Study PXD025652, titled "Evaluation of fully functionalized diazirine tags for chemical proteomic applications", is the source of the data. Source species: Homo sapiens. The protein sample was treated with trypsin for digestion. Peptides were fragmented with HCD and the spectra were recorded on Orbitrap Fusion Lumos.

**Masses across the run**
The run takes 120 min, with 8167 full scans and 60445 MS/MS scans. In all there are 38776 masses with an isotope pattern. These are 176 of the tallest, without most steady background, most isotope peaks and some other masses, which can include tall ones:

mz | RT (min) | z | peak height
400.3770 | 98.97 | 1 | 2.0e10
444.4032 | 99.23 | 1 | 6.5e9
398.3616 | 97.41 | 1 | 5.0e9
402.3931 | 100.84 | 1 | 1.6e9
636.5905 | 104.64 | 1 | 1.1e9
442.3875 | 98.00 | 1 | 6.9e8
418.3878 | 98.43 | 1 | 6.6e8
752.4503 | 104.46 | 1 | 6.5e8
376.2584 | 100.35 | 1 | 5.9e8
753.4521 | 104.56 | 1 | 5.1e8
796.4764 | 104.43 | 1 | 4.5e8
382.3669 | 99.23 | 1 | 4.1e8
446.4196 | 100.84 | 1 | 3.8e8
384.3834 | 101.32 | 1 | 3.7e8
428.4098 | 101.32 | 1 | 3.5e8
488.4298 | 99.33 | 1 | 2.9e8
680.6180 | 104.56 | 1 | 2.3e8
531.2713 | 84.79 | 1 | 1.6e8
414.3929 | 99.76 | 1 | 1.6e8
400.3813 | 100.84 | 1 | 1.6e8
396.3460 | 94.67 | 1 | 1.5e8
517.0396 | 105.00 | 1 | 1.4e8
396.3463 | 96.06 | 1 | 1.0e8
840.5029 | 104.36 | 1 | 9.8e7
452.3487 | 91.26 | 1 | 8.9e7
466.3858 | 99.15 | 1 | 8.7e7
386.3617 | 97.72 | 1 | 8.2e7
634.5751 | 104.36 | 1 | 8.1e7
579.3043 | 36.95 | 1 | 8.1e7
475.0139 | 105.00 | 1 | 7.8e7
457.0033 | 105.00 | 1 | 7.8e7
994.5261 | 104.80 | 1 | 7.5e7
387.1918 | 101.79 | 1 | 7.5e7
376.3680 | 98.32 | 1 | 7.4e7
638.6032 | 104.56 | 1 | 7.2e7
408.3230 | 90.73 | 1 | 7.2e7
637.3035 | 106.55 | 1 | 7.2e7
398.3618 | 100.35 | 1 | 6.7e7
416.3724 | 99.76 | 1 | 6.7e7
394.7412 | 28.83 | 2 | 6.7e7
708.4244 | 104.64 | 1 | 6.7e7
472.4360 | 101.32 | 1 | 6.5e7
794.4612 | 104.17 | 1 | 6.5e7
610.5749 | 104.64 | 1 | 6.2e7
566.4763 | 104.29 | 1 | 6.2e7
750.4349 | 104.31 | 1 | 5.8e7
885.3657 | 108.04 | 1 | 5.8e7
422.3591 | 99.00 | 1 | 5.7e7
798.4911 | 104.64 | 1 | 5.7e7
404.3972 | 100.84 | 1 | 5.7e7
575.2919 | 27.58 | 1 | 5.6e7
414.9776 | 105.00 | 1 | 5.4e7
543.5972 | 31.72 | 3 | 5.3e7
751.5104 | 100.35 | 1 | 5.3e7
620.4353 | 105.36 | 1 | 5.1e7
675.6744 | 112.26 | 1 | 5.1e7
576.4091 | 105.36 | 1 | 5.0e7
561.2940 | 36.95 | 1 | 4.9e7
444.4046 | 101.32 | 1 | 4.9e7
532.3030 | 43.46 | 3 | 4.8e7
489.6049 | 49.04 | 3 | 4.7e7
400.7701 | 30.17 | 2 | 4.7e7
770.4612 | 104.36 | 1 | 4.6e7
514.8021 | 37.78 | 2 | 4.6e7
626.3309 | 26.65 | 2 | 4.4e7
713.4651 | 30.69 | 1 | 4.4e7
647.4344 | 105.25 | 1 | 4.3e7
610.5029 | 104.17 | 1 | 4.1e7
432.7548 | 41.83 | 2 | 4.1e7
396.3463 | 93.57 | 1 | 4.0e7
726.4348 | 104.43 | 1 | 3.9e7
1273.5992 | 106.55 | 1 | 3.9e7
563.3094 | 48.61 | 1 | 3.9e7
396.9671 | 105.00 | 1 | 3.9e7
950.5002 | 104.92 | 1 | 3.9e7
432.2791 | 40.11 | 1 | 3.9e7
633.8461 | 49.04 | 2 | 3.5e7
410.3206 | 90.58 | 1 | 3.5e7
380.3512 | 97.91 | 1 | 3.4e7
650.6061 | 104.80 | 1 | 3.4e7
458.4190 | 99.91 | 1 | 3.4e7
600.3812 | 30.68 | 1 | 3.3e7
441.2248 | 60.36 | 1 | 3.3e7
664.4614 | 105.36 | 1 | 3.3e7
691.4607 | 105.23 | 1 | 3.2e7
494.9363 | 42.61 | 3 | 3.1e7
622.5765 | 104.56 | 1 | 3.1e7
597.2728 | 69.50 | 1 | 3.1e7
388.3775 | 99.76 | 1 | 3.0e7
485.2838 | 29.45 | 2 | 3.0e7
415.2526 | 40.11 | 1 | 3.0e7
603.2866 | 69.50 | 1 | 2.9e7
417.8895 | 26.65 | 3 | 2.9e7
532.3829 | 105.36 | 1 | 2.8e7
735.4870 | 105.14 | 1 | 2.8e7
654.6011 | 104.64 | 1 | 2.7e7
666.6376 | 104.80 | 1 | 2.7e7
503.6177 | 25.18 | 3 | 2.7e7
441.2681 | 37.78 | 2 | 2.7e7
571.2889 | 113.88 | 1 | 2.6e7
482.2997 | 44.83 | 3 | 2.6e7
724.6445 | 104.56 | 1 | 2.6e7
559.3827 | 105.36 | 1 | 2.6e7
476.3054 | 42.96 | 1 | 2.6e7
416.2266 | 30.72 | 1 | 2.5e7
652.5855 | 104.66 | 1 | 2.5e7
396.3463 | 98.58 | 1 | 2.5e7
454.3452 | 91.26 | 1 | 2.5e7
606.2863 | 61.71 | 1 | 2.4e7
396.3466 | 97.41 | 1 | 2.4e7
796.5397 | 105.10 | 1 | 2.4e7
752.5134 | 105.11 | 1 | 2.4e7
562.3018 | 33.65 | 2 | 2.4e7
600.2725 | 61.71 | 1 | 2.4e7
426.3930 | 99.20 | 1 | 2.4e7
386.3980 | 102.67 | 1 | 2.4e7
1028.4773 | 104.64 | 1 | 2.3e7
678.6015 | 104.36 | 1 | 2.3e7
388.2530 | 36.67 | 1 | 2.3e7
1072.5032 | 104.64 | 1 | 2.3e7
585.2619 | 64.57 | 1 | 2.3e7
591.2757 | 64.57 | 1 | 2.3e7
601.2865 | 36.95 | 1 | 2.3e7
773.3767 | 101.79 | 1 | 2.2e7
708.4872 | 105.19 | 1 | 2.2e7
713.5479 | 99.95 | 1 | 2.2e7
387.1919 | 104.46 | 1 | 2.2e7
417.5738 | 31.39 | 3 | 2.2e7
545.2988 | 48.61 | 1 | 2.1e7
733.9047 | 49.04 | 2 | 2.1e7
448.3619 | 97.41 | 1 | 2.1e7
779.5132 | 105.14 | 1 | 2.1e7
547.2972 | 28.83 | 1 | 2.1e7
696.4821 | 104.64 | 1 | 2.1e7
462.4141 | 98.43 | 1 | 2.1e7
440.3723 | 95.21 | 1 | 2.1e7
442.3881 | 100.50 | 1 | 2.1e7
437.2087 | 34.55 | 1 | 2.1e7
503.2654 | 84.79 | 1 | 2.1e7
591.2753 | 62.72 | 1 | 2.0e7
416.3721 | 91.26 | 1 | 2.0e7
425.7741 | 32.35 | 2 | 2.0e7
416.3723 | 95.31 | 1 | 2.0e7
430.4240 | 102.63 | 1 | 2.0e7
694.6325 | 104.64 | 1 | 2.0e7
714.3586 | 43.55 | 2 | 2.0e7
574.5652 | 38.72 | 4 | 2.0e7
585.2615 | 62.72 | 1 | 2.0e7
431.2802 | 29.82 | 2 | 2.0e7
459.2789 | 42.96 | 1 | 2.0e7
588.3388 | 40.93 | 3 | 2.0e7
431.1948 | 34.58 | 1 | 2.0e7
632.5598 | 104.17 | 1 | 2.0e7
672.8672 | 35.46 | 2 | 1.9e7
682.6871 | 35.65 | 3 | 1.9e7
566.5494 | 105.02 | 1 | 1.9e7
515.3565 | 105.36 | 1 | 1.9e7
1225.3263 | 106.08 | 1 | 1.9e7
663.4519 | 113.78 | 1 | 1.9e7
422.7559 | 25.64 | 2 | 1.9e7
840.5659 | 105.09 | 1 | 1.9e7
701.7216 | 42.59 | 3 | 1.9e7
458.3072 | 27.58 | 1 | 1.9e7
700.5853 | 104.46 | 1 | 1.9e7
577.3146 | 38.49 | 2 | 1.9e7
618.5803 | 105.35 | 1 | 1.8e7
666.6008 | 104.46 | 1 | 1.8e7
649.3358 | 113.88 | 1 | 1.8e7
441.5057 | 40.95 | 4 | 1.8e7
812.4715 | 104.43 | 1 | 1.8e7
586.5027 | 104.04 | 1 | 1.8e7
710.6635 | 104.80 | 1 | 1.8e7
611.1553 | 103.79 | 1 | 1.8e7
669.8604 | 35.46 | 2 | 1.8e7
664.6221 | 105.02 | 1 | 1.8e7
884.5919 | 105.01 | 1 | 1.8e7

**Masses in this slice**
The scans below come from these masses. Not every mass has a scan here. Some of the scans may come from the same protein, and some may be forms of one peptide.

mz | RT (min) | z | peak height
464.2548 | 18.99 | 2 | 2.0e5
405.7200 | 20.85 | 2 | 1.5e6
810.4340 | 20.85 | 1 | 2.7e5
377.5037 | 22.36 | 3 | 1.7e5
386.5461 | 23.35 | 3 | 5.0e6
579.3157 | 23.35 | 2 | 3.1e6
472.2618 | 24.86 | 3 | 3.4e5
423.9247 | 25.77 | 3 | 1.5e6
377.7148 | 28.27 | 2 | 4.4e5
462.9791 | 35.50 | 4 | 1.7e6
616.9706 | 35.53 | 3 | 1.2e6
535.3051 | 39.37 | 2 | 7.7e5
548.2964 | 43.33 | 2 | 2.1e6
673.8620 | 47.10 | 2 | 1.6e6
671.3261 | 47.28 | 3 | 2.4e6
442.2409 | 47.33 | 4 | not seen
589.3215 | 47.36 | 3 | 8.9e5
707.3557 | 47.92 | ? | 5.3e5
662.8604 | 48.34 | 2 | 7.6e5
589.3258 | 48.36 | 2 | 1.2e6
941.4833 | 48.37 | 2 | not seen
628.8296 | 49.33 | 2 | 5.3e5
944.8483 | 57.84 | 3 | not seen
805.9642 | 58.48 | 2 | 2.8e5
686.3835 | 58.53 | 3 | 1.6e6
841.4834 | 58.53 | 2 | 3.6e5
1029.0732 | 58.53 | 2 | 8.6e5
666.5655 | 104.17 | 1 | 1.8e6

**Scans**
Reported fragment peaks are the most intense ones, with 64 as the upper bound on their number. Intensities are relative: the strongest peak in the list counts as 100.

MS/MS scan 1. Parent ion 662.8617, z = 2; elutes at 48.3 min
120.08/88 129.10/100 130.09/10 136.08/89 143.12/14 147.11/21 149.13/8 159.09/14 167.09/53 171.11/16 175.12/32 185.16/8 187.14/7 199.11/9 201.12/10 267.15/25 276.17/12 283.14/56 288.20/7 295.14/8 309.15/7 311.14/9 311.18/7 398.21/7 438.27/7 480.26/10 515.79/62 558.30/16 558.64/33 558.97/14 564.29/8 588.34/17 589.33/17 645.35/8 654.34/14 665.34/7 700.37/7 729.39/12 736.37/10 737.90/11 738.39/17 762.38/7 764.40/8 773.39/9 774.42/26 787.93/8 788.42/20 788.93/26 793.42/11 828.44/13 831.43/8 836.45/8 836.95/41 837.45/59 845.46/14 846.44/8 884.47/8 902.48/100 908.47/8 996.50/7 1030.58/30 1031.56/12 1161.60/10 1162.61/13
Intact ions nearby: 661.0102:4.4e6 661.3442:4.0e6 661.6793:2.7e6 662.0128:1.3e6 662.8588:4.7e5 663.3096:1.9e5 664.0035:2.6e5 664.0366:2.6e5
Peptide candidates:
* FFKGAWSNVLR [confident, 99%]
Fragment assignments: y1 175.12, y2 288.20, y5 588.34, y6 774.42, y7 845.46, y8 902.48, y9 1030.58, y9 2+ 515.79, y10 2+ 589.33, b2 295.14, b4 480.26, y8-H2O 884.47, a2 267.15, imm. F 120.08, imm. W 159.09

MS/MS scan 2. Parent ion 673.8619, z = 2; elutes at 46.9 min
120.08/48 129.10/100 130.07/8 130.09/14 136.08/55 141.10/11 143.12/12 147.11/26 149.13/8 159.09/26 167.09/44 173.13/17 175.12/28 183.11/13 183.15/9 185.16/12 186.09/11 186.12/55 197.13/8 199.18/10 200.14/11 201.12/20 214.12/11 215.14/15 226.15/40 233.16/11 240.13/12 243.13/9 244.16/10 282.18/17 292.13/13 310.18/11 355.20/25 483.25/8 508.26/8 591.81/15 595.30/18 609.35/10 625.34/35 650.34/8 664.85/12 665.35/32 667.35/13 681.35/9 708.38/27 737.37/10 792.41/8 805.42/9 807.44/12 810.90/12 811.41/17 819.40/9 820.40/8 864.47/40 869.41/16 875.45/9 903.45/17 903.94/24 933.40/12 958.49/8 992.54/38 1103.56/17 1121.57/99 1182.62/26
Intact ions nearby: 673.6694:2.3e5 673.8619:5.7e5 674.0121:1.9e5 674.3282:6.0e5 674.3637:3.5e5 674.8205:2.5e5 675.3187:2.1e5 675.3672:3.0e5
Peptide candidates:
* PKEQGVLSFWR [confident, 99%]
Fragment assignments: y1 175.12, y3 508.26, y4 595.30, y5 708.38, y6 807.44, y7 864.47, y8 992.54, y9 1121.57, y10 2+ 625.34, b2 226.15, b3 355.20, b4 483.25, y9-H2O 1103.56, precursor-H2O 2+ 664.85, precursor-NH3 2+ 665.35, imm. F 120.08, imm. W 159.09

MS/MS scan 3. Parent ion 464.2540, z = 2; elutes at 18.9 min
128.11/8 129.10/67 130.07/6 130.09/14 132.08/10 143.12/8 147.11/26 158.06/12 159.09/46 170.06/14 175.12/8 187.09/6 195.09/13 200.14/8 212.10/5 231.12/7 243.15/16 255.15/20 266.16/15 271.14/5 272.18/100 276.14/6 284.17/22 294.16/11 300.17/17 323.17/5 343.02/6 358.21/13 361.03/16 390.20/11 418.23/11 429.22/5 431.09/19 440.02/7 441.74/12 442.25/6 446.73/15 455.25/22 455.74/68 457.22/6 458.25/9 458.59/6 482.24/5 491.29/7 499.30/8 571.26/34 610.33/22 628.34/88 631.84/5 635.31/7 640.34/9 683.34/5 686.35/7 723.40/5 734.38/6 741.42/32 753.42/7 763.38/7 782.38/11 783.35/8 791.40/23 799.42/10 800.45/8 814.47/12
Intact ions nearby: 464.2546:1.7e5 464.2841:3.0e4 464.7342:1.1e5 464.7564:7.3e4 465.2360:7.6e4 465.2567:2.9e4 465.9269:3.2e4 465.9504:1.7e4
Peptide candidates:
* WIESKHK [confident, 99%]
Fragment assignments: y1 147.11, y2 284.17, y4 499.30, y5 628.34, y6 741.42, b2 300.17, b3 429.22, y1-H2O 129.10, y1-NH3 130.09, y2-H2O 266.16, y5-H2O 610.33, b6-H2O 763.38, a2 272.18, precursor-H2O 2+ 455.25, precursor-NH3 2+ 455.74, imm. W 159.09
Probably mixed in: HGVYNPNK [z=2] - b2 195.09, b3 294.16, y3 358.21, b4 457.22, b5 571.26, y5 635.31, y6 734.38, y7 791.40

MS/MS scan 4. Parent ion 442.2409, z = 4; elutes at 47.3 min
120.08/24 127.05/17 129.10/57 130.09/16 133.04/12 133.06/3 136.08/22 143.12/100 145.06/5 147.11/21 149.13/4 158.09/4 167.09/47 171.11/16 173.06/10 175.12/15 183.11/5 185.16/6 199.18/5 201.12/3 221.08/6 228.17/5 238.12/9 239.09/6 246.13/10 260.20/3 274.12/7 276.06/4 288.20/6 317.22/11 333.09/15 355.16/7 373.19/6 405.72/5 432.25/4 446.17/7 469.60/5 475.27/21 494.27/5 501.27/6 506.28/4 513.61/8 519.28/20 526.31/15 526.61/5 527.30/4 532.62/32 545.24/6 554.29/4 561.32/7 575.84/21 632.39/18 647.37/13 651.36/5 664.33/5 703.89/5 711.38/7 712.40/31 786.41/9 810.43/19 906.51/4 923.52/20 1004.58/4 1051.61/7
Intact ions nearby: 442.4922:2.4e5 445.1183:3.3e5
Peptide candidates:
* GLGDC(cam)LVKIYKSDGIK [confident, 99%]
Fragment assignments: y1 147.11, y2 260.20, y3 317.22, y4 432.25, y5 519.28, y6 647.37, y7 810.43, y7 2+ 405.72, y8 923.52, y9 1051.61, y9 2+ 526.31, y10 2+ 575.84, y11 2+ 632.39, y12 2+ 712.40, y12 3+ 475.27, y13 3+ 513.61, y14 3+ 532.62, b2 171.11, y1-H2O 129.10, y1-NH3 130.09, y5-H2O 501.27, y12-NH3 2+ 703.89, a2 143.12, int GD-CO 145.06, int GD 173.06, int VK 228.17, int C(cam)L-CO 246.13, int C(cam)L 274.12, int DC(cam) 276.06, int GDC(cam) 333.09, int C(cam)LV 373.19, int LGDC(cam) 446.17, imm. C(cam) 133.04, imm. Y 136.08

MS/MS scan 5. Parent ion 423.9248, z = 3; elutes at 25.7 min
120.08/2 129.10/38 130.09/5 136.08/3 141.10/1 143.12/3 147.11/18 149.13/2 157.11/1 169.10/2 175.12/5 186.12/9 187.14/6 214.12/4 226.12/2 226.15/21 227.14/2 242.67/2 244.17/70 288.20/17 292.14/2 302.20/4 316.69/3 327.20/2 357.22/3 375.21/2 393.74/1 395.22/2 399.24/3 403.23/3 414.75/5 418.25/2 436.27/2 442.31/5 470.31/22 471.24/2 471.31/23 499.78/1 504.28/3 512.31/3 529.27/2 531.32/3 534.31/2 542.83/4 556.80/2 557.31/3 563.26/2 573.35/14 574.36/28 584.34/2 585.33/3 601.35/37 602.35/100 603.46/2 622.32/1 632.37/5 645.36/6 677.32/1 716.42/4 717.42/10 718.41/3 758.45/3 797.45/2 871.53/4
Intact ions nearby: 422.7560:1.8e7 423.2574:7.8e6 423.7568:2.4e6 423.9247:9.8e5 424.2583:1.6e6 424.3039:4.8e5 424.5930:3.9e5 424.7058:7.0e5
Peptide candidates:
* GKNVLINKDIR [probable, 90%]
Fragment assignments: y1 175.12, y2 288.20, y3 403.23, y4 531.32, y5 645.36, y6 758.45, y7 871.53, y7 2+ 436.27, y9 2+ 542.83, b2 186.12, b5 512.31, y1-H2O 157.11, y9-NH3 2+ 534.31, b2-NH3 169.10, precursor-NH3 3+ 418.25

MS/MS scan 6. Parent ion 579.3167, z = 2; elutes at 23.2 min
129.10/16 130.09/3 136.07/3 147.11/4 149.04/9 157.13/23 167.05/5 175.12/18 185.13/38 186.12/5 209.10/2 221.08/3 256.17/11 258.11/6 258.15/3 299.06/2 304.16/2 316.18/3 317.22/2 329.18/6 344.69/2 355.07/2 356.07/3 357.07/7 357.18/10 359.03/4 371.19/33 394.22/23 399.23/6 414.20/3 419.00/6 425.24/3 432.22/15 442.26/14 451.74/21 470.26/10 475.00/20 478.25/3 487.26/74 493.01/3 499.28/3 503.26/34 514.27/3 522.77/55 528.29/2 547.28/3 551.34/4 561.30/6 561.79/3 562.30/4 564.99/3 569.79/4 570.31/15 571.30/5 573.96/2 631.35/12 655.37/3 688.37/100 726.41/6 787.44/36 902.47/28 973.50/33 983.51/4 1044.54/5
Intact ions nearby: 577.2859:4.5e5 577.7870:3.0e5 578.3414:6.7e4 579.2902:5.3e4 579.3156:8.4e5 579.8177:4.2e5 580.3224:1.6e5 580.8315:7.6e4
Peptide candidates:
* LAADVGKAGAER [confident, 99%]
Fragment assignments: y1 175.12, y2 304.16, y4 432.22, y5 503.26, y6 631.35, y6 2+ 316.18, y7 688.37, y7 2+ 344.69, y8 787.44, y8 2+ 394.22, y9 902.47, y9 2+ 451.74, y10 973.50, y10 2+ 487.26, y11 1044.54, y11 2+ 522.77, b2 185.13, b3 256.17, b4 371.19, b5 470.26, b7 655.37, b8 726.41, b11 983.51, y10-H2O 2+ 478.25, a2 157.13, a5 442.26, precursor-H2O 2+ 570.31, int GK 186.12, int AAD 258.11, int AADV 357.18

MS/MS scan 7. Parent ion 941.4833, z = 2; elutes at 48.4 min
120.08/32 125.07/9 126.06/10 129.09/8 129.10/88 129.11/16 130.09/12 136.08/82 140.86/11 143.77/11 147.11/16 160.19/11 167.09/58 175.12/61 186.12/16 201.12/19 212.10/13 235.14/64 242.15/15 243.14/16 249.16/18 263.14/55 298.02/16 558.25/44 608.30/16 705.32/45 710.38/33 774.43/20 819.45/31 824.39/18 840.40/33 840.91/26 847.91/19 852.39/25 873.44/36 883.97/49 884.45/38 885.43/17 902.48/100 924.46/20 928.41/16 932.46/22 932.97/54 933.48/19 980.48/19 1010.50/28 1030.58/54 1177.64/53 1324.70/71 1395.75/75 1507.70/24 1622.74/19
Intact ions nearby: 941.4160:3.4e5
Compared with scan 1, the neutral mass is about 557.24 Da heavier. Shared peaks include that scan's y1, y6, y8 and y9. Moved by the same mass: that scan's b2 to 852.39 (b8 here).
Peptide candidates:
* DEGGKAFFKGAWSNVLR [confident, 99%]
Fragment assignments: y1 175.12, y6 774.43, y8 902.48, y9 1030.58, y10 1177.64, y11 1324.70, y12 1395.75, y15 2+ 819.45, y16 2+ 883.97, b6 558.25, b7 705.32, b8 852.39, b9 980.48, a8 824.39, precursor-NH3 2+ 932.97, int GK 186.12, int GGK 243.14, imm. F 120.08, imm. R 129.11

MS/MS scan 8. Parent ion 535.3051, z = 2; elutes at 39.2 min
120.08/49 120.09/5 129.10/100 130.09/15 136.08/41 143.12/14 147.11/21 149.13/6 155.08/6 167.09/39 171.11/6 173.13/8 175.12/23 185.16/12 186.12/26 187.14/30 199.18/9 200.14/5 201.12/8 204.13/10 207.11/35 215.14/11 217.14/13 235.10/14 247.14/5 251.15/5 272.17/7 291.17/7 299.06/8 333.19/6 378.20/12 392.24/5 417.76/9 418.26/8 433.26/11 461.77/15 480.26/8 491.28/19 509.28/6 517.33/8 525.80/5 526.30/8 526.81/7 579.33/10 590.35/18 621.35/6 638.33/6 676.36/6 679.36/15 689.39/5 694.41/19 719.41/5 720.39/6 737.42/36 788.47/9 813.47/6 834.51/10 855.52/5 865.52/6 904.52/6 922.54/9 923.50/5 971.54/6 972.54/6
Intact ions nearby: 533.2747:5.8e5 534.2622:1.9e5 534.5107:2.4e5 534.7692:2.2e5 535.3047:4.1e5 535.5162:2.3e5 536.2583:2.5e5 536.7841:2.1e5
Peptide candidates:
* FGKFVLSSGK [confident, 99%]
Fragment assignments: y1 147.11, y2 204.13, y3 291.17, y4 378.20, y5 491.28, y6 590.35, y7 737.42, y8 865.52, y8 2+ 433.26, y9 922.54, y9 2+ 461.77, b3 333.19, b4 480.26, b5 579.33, b9 923.50, y1-H2O 129.10, y1-NH3 130.09, y2-H2O 186.12, y7-H2O 719.41, y7-NH3 720.39, y9-H2O 904.52, precursor-H2O 2+ 526.30, imm. F 120.08

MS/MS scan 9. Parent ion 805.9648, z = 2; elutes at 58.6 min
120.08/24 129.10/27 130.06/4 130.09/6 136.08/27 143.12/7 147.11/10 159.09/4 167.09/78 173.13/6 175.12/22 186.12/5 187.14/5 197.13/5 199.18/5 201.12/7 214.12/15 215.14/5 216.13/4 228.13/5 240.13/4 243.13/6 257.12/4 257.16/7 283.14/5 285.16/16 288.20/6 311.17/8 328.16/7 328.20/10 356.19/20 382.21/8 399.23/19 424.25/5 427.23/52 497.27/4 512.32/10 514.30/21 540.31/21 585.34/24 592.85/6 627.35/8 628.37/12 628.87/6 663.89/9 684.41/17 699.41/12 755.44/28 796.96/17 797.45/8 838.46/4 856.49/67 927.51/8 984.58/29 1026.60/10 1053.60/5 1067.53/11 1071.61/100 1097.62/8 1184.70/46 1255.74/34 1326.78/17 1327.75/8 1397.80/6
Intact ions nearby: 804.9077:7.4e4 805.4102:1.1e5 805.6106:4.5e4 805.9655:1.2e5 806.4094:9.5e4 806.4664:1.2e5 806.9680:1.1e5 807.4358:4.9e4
Peptide candidates:
* GGVAAAISKTAVAPIER [confident, 99%]
Fragment assignments: y1 175.12, y4 514.30, y5 585.34, y6 684.41, y9 984.58, y10 1071.61, y11 1184.70, y11 2+ 592.85, y12 1255.74, y12 2+ 628.37, y13 1326.78, y13 2+ 663.89, y14 1397.80, y14 2+ 699.41, b3 214.12, b4 285.16, b5 356.19, b6 427.23, b7 540.31, b8 627.35, b9 755.44, b10 856.49, b11 927.51, b12 1026.60, b13 1097.62, y3-H2O 399.23, y4-NH3 497.27, y10-H2O 1053.60, a3 186.12, a4 257.16, a5 328.20, a7 512.32, precursor-H2O 2+ 796.96, precursor-NH3 2+ 797.45, int IS-CO 173.13, int IS 201.12, int IE-CO 215.14, int SK 216.13, int GVA 228.13, int IE 243.13

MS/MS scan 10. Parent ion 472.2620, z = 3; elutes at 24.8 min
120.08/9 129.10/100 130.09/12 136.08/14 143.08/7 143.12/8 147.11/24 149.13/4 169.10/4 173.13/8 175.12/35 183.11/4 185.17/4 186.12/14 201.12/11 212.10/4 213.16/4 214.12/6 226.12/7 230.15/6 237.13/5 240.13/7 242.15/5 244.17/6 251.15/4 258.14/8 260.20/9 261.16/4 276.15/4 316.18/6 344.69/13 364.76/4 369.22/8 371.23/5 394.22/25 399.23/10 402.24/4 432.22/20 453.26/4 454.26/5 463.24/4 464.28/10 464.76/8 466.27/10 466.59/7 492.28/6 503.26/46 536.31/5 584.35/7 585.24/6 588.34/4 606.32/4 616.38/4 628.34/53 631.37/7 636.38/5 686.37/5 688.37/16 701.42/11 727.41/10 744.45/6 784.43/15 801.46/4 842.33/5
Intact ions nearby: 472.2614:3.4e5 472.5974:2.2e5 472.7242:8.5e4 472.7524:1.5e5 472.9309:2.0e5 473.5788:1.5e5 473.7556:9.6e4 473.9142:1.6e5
Relative to scan 6, the neutral mass is about 257.15 Da heavier. Recurring here: scan 6's y1, y4, y5, y6 2+, y7, y7 2+ and y8 2+. Shifted by that mass: scan 6's b4 to 628.34 (b6 here), b5 to 727.41 (b7 here).
Peptide candidates:
* TRLAADVGKAGAER [confident, 99%]
Fragment assignments: y1 175.12, y4 432.22, y5 503.26, y6 2+ 316.18, y7 688.37, y7 2+ 344.69, y8 2+ 394.22, b3 2+ 186.12, b6 628.34, b7 727.41, b8 784.43, b10 2+ 492.28, precursor-NH3 3+ 466.59, int AA 143.08

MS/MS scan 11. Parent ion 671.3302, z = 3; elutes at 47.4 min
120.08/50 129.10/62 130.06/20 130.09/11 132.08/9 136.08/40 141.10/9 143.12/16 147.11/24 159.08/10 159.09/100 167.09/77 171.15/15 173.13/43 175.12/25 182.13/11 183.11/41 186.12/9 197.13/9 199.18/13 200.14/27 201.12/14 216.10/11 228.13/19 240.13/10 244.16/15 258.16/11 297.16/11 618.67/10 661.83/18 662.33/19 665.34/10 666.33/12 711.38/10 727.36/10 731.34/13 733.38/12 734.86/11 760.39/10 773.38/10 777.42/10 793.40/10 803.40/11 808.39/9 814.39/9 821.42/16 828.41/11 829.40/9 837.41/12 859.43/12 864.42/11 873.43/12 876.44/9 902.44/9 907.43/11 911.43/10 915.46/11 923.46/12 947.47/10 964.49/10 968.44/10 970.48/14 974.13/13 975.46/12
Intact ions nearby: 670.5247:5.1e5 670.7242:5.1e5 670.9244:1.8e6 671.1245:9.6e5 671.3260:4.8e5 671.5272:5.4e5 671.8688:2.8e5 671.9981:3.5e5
Peptide candidates:
* AETEKAGKTGNSMPHPATGK [unlikely, 20%]
* SAGLQSPNSPRC(cam)FSGPPPR [unlikely, 10%]
* something else [likely, 70%]
More than one sequence is compatible with the scan.
Fragment assignments for the leading candidate: y1 147.11, y15 2+ 727.36, y1-H2O 129.10, y1-NH3 130.09, y2-H2O 186.12, y5-H2O 2+ 228.13, y6-NH3 2+ 297.16, y9-H2O 907.43, precursor-H2O 3+ 665.34

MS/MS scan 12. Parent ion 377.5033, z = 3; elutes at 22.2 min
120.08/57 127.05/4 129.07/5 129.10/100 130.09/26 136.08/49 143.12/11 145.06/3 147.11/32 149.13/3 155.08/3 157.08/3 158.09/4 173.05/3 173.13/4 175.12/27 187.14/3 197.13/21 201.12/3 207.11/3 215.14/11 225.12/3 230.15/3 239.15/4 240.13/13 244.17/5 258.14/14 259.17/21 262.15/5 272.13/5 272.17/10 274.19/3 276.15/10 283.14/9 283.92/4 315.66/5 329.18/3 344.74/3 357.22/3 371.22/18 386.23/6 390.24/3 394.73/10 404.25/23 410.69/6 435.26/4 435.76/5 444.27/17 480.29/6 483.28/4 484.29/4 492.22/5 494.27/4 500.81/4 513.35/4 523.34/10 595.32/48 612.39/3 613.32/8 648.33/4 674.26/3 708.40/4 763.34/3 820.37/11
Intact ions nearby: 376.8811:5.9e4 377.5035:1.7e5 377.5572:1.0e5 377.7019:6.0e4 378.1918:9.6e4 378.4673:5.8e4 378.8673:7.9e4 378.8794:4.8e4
Peptide candidates:
* FYGDEEKDK [confident, 99%]
Fragment assignments: y1 147.11, y3 390.24, y5 648.33, y6 763.34, y7 820.37, y7 2+ 410.69, y8 2+ 492.22, y1-H2O 129.10, y1-NH3 130.09, y5-H2O 2+ 315.66, a2 283.14, imm. F 120.08, imm. Y 136.08

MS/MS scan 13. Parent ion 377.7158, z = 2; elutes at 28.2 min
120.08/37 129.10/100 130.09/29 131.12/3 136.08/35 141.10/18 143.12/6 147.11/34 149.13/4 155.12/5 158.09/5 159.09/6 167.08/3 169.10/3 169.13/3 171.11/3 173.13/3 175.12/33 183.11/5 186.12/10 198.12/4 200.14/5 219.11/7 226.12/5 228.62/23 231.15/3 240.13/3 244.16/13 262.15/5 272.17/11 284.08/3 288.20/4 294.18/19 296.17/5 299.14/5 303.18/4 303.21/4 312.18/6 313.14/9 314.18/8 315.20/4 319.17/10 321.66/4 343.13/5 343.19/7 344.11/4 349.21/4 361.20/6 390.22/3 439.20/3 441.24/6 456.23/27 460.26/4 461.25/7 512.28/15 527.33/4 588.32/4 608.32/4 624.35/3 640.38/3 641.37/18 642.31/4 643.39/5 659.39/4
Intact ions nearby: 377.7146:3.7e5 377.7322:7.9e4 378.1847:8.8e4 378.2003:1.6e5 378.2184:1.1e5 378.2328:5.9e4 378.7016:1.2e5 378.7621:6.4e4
Peptide candidates:
* GGKAFFK [confident, 99%]
Fragment assignments: y1 147.11, y2 294.18, y3 441.24, y4 512.28, y5 640.38, y6 2+ 349.21, b4 314.18, b5 461.25, b6 608.32, y1-H2O 129.10, y1-NH3 130.09, y5-NH3 2+ 312.18, b3-NH3 226.12, b4-H2O 296.17, imm. F 120.08

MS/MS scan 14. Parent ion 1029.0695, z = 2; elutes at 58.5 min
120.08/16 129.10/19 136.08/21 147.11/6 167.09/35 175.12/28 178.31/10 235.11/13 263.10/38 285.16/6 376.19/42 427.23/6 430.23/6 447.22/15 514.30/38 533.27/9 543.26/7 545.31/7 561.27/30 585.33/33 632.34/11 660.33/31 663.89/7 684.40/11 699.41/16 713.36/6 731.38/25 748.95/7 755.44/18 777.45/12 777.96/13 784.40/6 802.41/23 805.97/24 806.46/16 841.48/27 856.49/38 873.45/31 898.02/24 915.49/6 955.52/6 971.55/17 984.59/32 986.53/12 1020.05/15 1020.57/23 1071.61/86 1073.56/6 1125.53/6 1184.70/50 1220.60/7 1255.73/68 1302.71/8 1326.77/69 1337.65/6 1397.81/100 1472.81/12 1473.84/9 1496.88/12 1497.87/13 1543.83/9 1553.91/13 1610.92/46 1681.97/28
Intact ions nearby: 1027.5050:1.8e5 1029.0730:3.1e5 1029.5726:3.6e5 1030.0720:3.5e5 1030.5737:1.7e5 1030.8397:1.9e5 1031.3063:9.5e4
Against scan 9, this peptide measures about 446.21 Da heavier. The peaks in common include that scan's y9, y10, y11, y12, y13, y13 2+, y14 and y14 2+. Moved by the same mass: that scan's b3 to 660.33 (b7 here), b4 to 731.38 (b8 here), b5 to 802.41 (b9 here), b6 to 873.45 (b10 here), b7 to 986.53 (b11 here).
Peptide candidates:
* DFLAGGVAAAISKTAVAPIER [confident, 99%]
Fragment assignments: y1 175.12, y4 514.30, y5 585.33, y6 684.40, y7 755.44, y8 856.49, y9 984.59, y10 1071.61, y11 1184.70, y12 1255.73, y13 1326.77, y13 2+ 663.89, y14 1397.81, y14 2+ 699.41, y15 1496.88, y15 2+ 748.95, y16 1553.91, y16 2+ 777.45, y17 1610.92, y17 2+ 805.97, y18 1681.97, y18 2+ 841.48, y19 2+ 898.02, y20 2+ 971.55, b2 263.10, b3 376.19, b4 447.22, b6 561.27, b7 660.33, b8 731.38, b9 802.41, b10 873.45, b11 986.53, b12 1073.56, b14 1302.71, b16 1472.81, b17 1543.83, b6-H2O 543.26, b8-H2O 713.36, b9-H2O 784.40, a2 235.11, a6 533.27, a7 632.34, precursor-NH3 2+ 1020.57, int AGGV 285.16, imm. F 120.08, y16 2+ isotope 777.96, y15 isotope 1497.87

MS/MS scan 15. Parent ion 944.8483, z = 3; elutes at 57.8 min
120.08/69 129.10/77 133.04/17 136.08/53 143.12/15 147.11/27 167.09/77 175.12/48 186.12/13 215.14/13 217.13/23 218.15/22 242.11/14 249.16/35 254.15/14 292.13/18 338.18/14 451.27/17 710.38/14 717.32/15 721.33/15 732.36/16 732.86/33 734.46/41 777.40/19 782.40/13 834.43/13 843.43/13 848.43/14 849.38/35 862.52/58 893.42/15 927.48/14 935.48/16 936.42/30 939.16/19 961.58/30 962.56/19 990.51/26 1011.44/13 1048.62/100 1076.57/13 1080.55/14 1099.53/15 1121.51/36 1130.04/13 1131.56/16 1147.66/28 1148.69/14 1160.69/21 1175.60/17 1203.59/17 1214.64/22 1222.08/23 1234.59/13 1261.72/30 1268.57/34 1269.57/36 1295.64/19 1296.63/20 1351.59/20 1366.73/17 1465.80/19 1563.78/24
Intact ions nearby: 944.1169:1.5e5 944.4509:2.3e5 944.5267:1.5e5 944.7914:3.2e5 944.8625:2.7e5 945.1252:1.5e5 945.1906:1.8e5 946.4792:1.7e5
Peptide candidates:
* IYKSDGIKGLYQ(deam)GFNVSVQGIIIYR [likely, 65%]
* IYKSDGIKGLYQGFNVSVQGIIIYR as its M+1 isotope [unlikely, 10%]
* IYKSDGIKGLYQGFN(deam)VSVQGIIIYR [unlikely, 5%]
* something else [unlikely, 20%]
Fragment assignments for the leading candidate: y1 175.12, y2 338.18, y3 451.27, y6 734.46, y7 862.52, y8 961.58, y9 1048.62, y10 1147.66, y11 1261.72, y13 1465.80, y22 2+ 1214.64, b15 2+ 843.43, y19-NH3 2+ 1076.57, b14-H2O 2+ 777.40, b15-H2O 2+ 834.43, b17-H2O 2+ 927.48, a2 249.16, precursor-NH3 3+ 939.16, int KG 186.12, imm. F 120.08, imm. Y 136.08

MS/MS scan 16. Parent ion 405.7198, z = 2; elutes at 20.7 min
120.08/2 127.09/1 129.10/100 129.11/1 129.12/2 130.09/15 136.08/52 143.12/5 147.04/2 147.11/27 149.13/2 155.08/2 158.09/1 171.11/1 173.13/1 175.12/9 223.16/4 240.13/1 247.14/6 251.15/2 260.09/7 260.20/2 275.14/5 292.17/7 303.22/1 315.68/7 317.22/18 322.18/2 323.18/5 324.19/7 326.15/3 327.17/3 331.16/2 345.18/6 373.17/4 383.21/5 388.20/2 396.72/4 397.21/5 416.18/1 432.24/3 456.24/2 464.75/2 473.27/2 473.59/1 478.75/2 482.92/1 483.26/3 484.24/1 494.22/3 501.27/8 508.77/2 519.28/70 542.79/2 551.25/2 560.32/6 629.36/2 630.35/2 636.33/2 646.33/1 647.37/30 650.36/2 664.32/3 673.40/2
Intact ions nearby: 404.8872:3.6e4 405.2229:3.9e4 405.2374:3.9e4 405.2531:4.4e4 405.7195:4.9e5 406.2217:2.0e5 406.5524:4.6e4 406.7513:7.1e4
Compared with scan 4, the neutral mass is about 955.51 Da lighter. Recurring here: scan 4's y1, y2, y3, y4, y5 and y6.
Peptide candidates:
* YKSDGIK [confident, 99%]
Fragment assignments: y1 147.11, y2 260.20, y3 317.22, y4 432.24, y5 519.28, y6 647.37, y6 2+ 324.19, b2 292.17, b5 551.25, y1-H2O 129.10, y1-NH3 130.09, y5-H2O 501.27, y6-H2O 629.36, y6-NH3 630.35, y6-NH3 2+ 315.68, b2-NH3 275.14, precursor-H2O 2+ 396.72, precursor-NH3 2+ 397.21, int GI-CO 143.12, int GI 171.11, int SDG 260.09, int KSD 331.16, int SDGI 373.17, imm. Y 136.08

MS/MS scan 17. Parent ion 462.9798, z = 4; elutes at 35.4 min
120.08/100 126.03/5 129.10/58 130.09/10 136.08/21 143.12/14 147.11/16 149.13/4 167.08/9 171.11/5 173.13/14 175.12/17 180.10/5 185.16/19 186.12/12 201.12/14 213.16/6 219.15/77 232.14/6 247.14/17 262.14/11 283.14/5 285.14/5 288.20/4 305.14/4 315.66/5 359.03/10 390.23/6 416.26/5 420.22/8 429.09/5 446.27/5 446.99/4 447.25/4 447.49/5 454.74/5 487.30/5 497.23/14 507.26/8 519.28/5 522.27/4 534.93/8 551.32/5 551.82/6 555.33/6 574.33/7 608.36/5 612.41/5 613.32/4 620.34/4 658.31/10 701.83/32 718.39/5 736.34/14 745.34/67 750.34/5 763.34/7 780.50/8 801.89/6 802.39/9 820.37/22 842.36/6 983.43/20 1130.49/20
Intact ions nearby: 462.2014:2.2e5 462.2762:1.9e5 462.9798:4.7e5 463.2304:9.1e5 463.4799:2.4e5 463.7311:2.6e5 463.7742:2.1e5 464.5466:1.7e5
Against scan 12, this peptide measures about 718.40 Da heavier. Recurring here: that scan's y1, y3, y6 and y7.
Peptide candidates:
* FVLSSGKFYGDEEKDK [confident, 99%]
Fragment assignments: y1 147.11, y2 262.14, y3 390.23, y4 519.28, y6 763.34, y7 820.37, y8 983.43, y9 1130.49, y11 2+ 658.31, y12 2+ 701.83, y13 2+ 745.34, y13 3+ 497.23, y14 2+ 801.89, y14 3+ 534.93, b2 247.14, y1-H2O 129.10, y1-NH3 130.09, y5-H2O 2+ 315.66, y13-H2O 2+ 736.34, a2 219.15, int LS-CO 173.13, int VL-CO 185.16, int GK 186.12, int LS 201.12, int VL 213.16, int SGKF 420.22, imm. F 120.08, imm. Y 136.08, y14 2+ isotope 802.39
Probably mixed in: KPMVVLGSSALQR [z=3] - y1 175.12, y3 416.26, y4 487.30, b5 555.33, y5 574.33

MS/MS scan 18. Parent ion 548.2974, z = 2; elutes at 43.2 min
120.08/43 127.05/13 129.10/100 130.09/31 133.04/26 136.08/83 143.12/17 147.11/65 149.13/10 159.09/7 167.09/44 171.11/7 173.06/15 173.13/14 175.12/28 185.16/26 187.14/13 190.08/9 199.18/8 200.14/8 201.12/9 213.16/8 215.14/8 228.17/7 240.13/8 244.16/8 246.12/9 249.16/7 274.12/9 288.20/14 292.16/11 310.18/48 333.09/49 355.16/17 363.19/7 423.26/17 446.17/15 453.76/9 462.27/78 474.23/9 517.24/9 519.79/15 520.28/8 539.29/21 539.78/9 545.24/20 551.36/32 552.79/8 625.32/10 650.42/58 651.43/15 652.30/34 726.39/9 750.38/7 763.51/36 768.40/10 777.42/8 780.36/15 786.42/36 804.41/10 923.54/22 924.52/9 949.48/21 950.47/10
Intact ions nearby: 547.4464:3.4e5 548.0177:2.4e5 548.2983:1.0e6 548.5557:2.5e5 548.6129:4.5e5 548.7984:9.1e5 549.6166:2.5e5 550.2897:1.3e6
Peptide candidates:
* GDC(cam)LVKIYK [confident, 99%]
Fragment assignments: y1 147.11, y2 310.18, y3 423.26, y4 551.36, y5 650.42, y6 763.51, y7 923.54, y7 2+ 462.27, y8 2+ 519.79, b2 173.06, b3 333.09, b4 446.17, b5 545.24, b7 786.42, b8 949.48, y1-H2O 129.10, y1-NH3 130.09, y7-NH3 2+ 453.76, b7-H2O 768.40, a5 517.24, precursor-H2O 2+ 539.29, precursor-NH3 2+ 539.78, int LV-CO 185.16, int LV 213.16, int VK 228.17, int C(cam)L-CO 246.12, int C(cam)L 274.12, imm. C(cam) 133.04, imm. Y 136.08

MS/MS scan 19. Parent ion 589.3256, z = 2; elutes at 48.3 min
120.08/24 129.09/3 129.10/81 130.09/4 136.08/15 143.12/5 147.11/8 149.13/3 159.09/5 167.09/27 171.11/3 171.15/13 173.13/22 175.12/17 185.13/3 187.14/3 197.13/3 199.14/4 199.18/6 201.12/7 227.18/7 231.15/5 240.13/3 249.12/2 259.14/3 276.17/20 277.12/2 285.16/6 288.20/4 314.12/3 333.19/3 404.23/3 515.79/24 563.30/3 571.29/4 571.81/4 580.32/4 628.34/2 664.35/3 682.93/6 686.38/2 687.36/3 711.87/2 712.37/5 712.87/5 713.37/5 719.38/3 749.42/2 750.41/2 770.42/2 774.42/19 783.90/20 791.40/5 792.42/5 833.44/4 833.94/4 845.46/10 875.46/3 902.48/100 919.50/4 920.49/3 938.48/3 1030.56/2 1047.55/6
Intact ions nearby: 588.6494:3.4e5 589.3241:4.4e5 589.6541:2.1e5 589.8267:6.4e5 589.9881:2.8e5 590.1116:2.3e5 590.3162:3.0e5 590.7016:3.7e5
Relative to scan 1, this peptide measures about 147.07 Da lighter. The two peak together, so the shorter may have broken off the longer in the ion source. Recurring here: scan 1's y1, y2, y6, y7, y8, y9 and y9 2+. Shifted by that mass: that scan's b4 to 333.19 (b3 here).
Peptide candidates:
* FKGAWSNVLR [confident, 99%]
Fragment assignments: y1 175.12, y2 288.20, y6 774.42, y7 845.46, y8 902.48, y9 1030.56, y9 2+ 515.79, b2 276.17, b3 333.19, b4 404.23, b2-NH3 259.14, precursor-H2O 2+ 580.32, imm. F 120.08, imm. W 159.09

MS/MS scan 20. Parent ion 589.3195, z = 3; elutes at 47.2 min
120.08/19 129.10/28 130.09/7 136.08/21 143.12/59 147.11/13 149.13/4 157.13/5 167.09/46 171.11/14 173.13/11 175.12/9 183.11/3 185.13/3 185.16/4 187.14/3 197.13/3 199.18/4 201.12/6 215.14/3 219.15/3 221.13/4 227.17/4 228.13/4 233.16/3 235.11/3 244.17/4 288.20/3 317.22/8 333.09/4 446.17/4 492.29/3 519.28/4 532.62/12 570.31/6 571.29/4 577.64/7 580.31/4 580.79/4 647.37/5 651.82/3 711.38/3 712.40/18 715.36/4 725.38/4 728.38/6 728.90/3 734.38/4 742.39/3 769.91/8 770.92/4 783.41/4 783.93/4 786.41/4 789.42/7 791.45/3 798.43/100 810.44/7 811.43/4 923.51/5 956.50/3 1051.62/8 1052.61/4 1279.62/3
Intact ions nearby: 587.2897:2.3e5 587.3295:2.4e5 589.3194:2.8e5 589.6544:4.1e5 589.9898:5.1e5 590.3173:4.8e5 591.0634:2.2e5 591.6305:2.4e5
The same neutral mass as scan 4, at another charge and at about the same time. The peaks in common include scan 4's y3, y5, y6, y7, y8, y9, y12 2+ and y14 3+.
Peptide candidates:
* GLGDC(cam)LVKIYKSDGIK [confident, 99%]
Fragment assignments: y1 147.11, y3 317.22, y5 519.28, y6 647.37, y7 810.44, y8 923.51, y9 1051.62, y12 2+ 712.40, y13 2+ 769.91, y14 2+ 798.43, y14 3+ 532.62, y15 3+ 570.31, b2 171.11, b3 228.13, b7 715.36, b13 2+ 725.38, y1-H2O 129.10, y1-NH3 130.09, y14-H2O 2+ 789.42, a2 143.12, int GDC(cam) 333.09, int LGDC(cam) 446.17, imm. Y 136.08

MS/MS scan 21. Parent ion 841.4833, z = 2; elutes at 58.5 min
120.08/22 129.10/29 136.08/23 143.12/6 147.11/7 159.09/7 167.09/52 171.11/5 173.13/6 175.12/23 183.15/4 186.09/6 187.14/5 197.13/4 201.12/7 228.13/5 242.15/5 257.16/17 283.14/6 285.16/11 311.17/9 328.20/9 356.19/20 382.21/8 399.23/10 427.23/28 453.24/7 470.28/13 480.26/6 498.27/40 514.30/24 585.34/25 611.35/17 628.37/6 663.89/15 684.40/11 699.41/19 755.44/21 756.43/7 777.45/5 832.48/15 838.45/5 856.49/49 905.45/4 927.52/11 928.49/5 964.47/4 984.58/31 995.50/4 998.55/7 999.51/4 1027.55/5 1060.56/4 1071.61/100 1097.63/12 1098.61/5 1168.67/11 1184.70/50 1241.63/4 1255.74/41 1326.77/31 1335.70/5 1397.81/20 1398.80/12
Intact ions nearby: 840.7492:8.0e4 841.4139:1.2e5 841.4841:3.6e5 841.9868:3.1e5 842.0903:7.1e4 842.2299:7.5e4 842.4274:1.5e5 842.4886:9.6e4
Compared with scan 9, this peptide measures about 71.04 Da heavier. Recurring here: scan 9's y10, y11, y12, y12 2+, y13, y13 2+, y14 and y14 2+. Moved by the same mass: that scan's b3 to 285.16 (b4 here), b4 to 356.19 (b5 here), b5 to 427.23 (b6 here), b6 to 498.27 (b7 here), b7 to 611.35 (b8 here).
Peptide candidates:
* AGGVAAAISKTAVAPIER [confident, 99%]
Fragment assignments: y1 175.12, y4 514.30, y5 585.34, y6 684.40, y7 755.44, y8 856.49, y9 984.58, y10 1071.61, y11 1184.70, y12 1255.74, y12 2+ 628.37, y13 1326.77, y13 2+ 663.89, y14 1397.81, y14 2+ 699.41, y16 2+ 777.45, b3 186.09, b4 285.16, b5 356.19, b6 427.23, b7 498.27, b8 611.35, b11 927.52, b13 1097.63, b14 1168.67, y3-H2O 399.23, b7-H2O 480.26, a4 257.16, a5 328.20, a7 470.28, precursor-H2O 2+ 832.48, int VA-CO 143.12, int VA 171.11, int IS-CO 173.13, int IS 201.12, int GVA 228.13, int VAA 242.15

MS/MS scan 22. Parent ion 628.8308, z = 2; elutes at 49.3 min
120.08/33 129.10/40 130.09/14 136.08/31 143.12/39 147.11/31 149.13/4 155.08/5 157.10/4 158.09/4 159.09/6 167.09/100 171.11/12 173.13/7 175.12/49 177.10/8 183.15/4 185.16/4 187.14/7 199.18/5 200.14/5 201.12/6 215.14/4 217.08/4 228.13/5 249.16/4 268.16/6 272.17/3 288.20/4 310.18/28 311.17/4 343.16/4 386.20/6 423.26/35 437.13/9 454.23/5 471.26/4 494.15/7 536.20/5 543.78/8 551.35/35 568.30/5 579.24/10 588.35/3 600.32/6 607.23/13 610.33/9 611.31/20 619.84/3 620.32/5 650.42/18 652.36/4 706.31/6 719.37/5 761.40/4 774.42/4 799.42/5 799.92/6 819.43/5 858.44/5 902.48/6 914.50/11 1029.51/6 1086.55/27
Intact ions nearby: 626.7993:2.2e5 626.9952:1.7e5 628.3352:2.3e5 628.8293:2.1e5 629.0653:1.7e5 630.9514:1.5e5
Compared with scan 18, this peptide measures about 161.07 Da heavier. Shared peaks include that scan's y1, y2, y3, y4 and y5. Shifted by that mass, divided by the ion's charge: scan 18's b3 to 494.15 (b5 here), b4 to 607.23 (b6 here), b5 to 706.31 (b7 here), y8 2+ to 600.32 (y10 2+ here).
Peptide candidates:
* GLGDC(triox)LVKIYK [probable, 90%]
Fragment assignments: y1 147.11, y2 310.18, y3 423.26, y4 551.35, y5 650.42, y7 914.50, y9 1086.55, y9 2+ 543.78, y10 2+ 600.32, b2 171.11, b3 228.13, b4 343.16, b5 494.15, b6 607.23, b7 706.31, y1-H2O 129.10, y1-NH3 130.09, a2 143.12, a3 200.14, precursor-NH3 2+ 620.32, int LGDC(triox) 437.13, imm. Y 136.08

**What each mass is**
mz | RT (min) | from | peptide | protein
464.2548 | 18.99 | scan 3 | WIESKHK | CALR
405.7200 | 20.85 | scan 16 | YKSDGIK | SLC25A5
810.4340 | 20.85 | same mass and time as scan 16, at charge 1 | YKSDGIK | SLC25A5
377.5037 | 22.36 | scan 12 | FYGDEEKDK | CALR
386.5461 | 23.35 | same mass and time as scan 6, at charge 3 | LAADVGKAGAER | SLC25A5
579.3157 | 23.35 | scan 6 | LAADVGKAGAER | SLC25A5
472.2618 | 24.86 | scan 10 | TRLAADVGKAGAER | SLC25A5
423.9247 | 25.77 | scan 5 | GKNVLINKDIR | CALR
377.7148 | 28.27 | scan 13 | GGKAFFK | SLC25A5 (or a close relative)
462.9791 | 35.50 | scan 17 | FVLSSGKFYGDEEKDK | CALR
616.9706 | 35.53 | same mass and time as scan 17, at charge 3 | FVLSSGKFYGDEEKDK | CALR
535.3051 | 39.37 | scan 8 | FGKFVLSSGK | CALR
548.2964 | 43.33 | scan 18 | GDC(cam)LVKIYK | SLC25A5
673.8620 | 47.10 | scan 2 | PKEQGVLSFWR | SLC25A5 (or a close relative)
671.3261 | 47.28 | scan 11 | AETEKAGKTGNSMPHPATGK (only a guess) | -
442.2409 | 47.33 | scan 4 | GLGDC(cam)LVKIYKSDGIK | SLC25A5
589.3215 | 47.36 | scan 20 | GLGDC(cam)LVKIYKSDGIK | SLC25A5
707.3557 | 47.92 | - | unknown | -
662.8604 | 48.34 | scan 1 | FFKGAWSNVLR | SLC25A5 (or a close relative)
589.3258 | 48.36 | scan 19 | FKGAWSNVLR | SLC25A5 (or a close relative)
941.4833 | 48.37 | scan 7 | DEGGKAFFKGAWSNVLR | SLC25A5 (or a close relative)
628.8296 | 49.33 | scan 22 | GLGDC(triox)LVKIYK | SLC25A5
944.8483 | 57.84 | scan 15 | IYKSDGIKGLYQ(deam)GFNVSVQGIIIYR (uncertain) | SLC25A5, if the peptide is right
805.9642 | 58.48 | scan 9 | GGVAAAISKTAVAPIER | SLC25A5
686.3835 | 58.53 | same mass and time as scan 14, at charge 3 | DFLAGGVAAAISKTAVAPIER | SLC25A5
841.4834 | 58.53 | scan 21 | AGGVAAAISKTAVAPIER | SLC25A5
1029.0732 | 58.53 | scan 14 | DFLAGGVAAAISKTAVAPIER | SLC25A5
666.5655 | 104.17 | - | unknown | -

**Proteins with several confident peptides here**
- Scans 1, 2, 4, 6, 7, 9, 10, 13, 14, 16, 18, 19, 20, 21 and 22: 14 peptides of ADP/ATP translocase 2 (SLC25A5, P05141). These scans cover residues 11-31, 62-72, 139-152, 156-171 and 264-280 of its 298 residues. 5 of the peptides could also come from a close relative. Scan 15 may belong here too.
- Scans 3, 5, 8, 12 and 17: 5 peptides of Calreticulin (CALR, P27797). These scans cover residues 37-43, 46-64 and 152-162 of its 417 residues.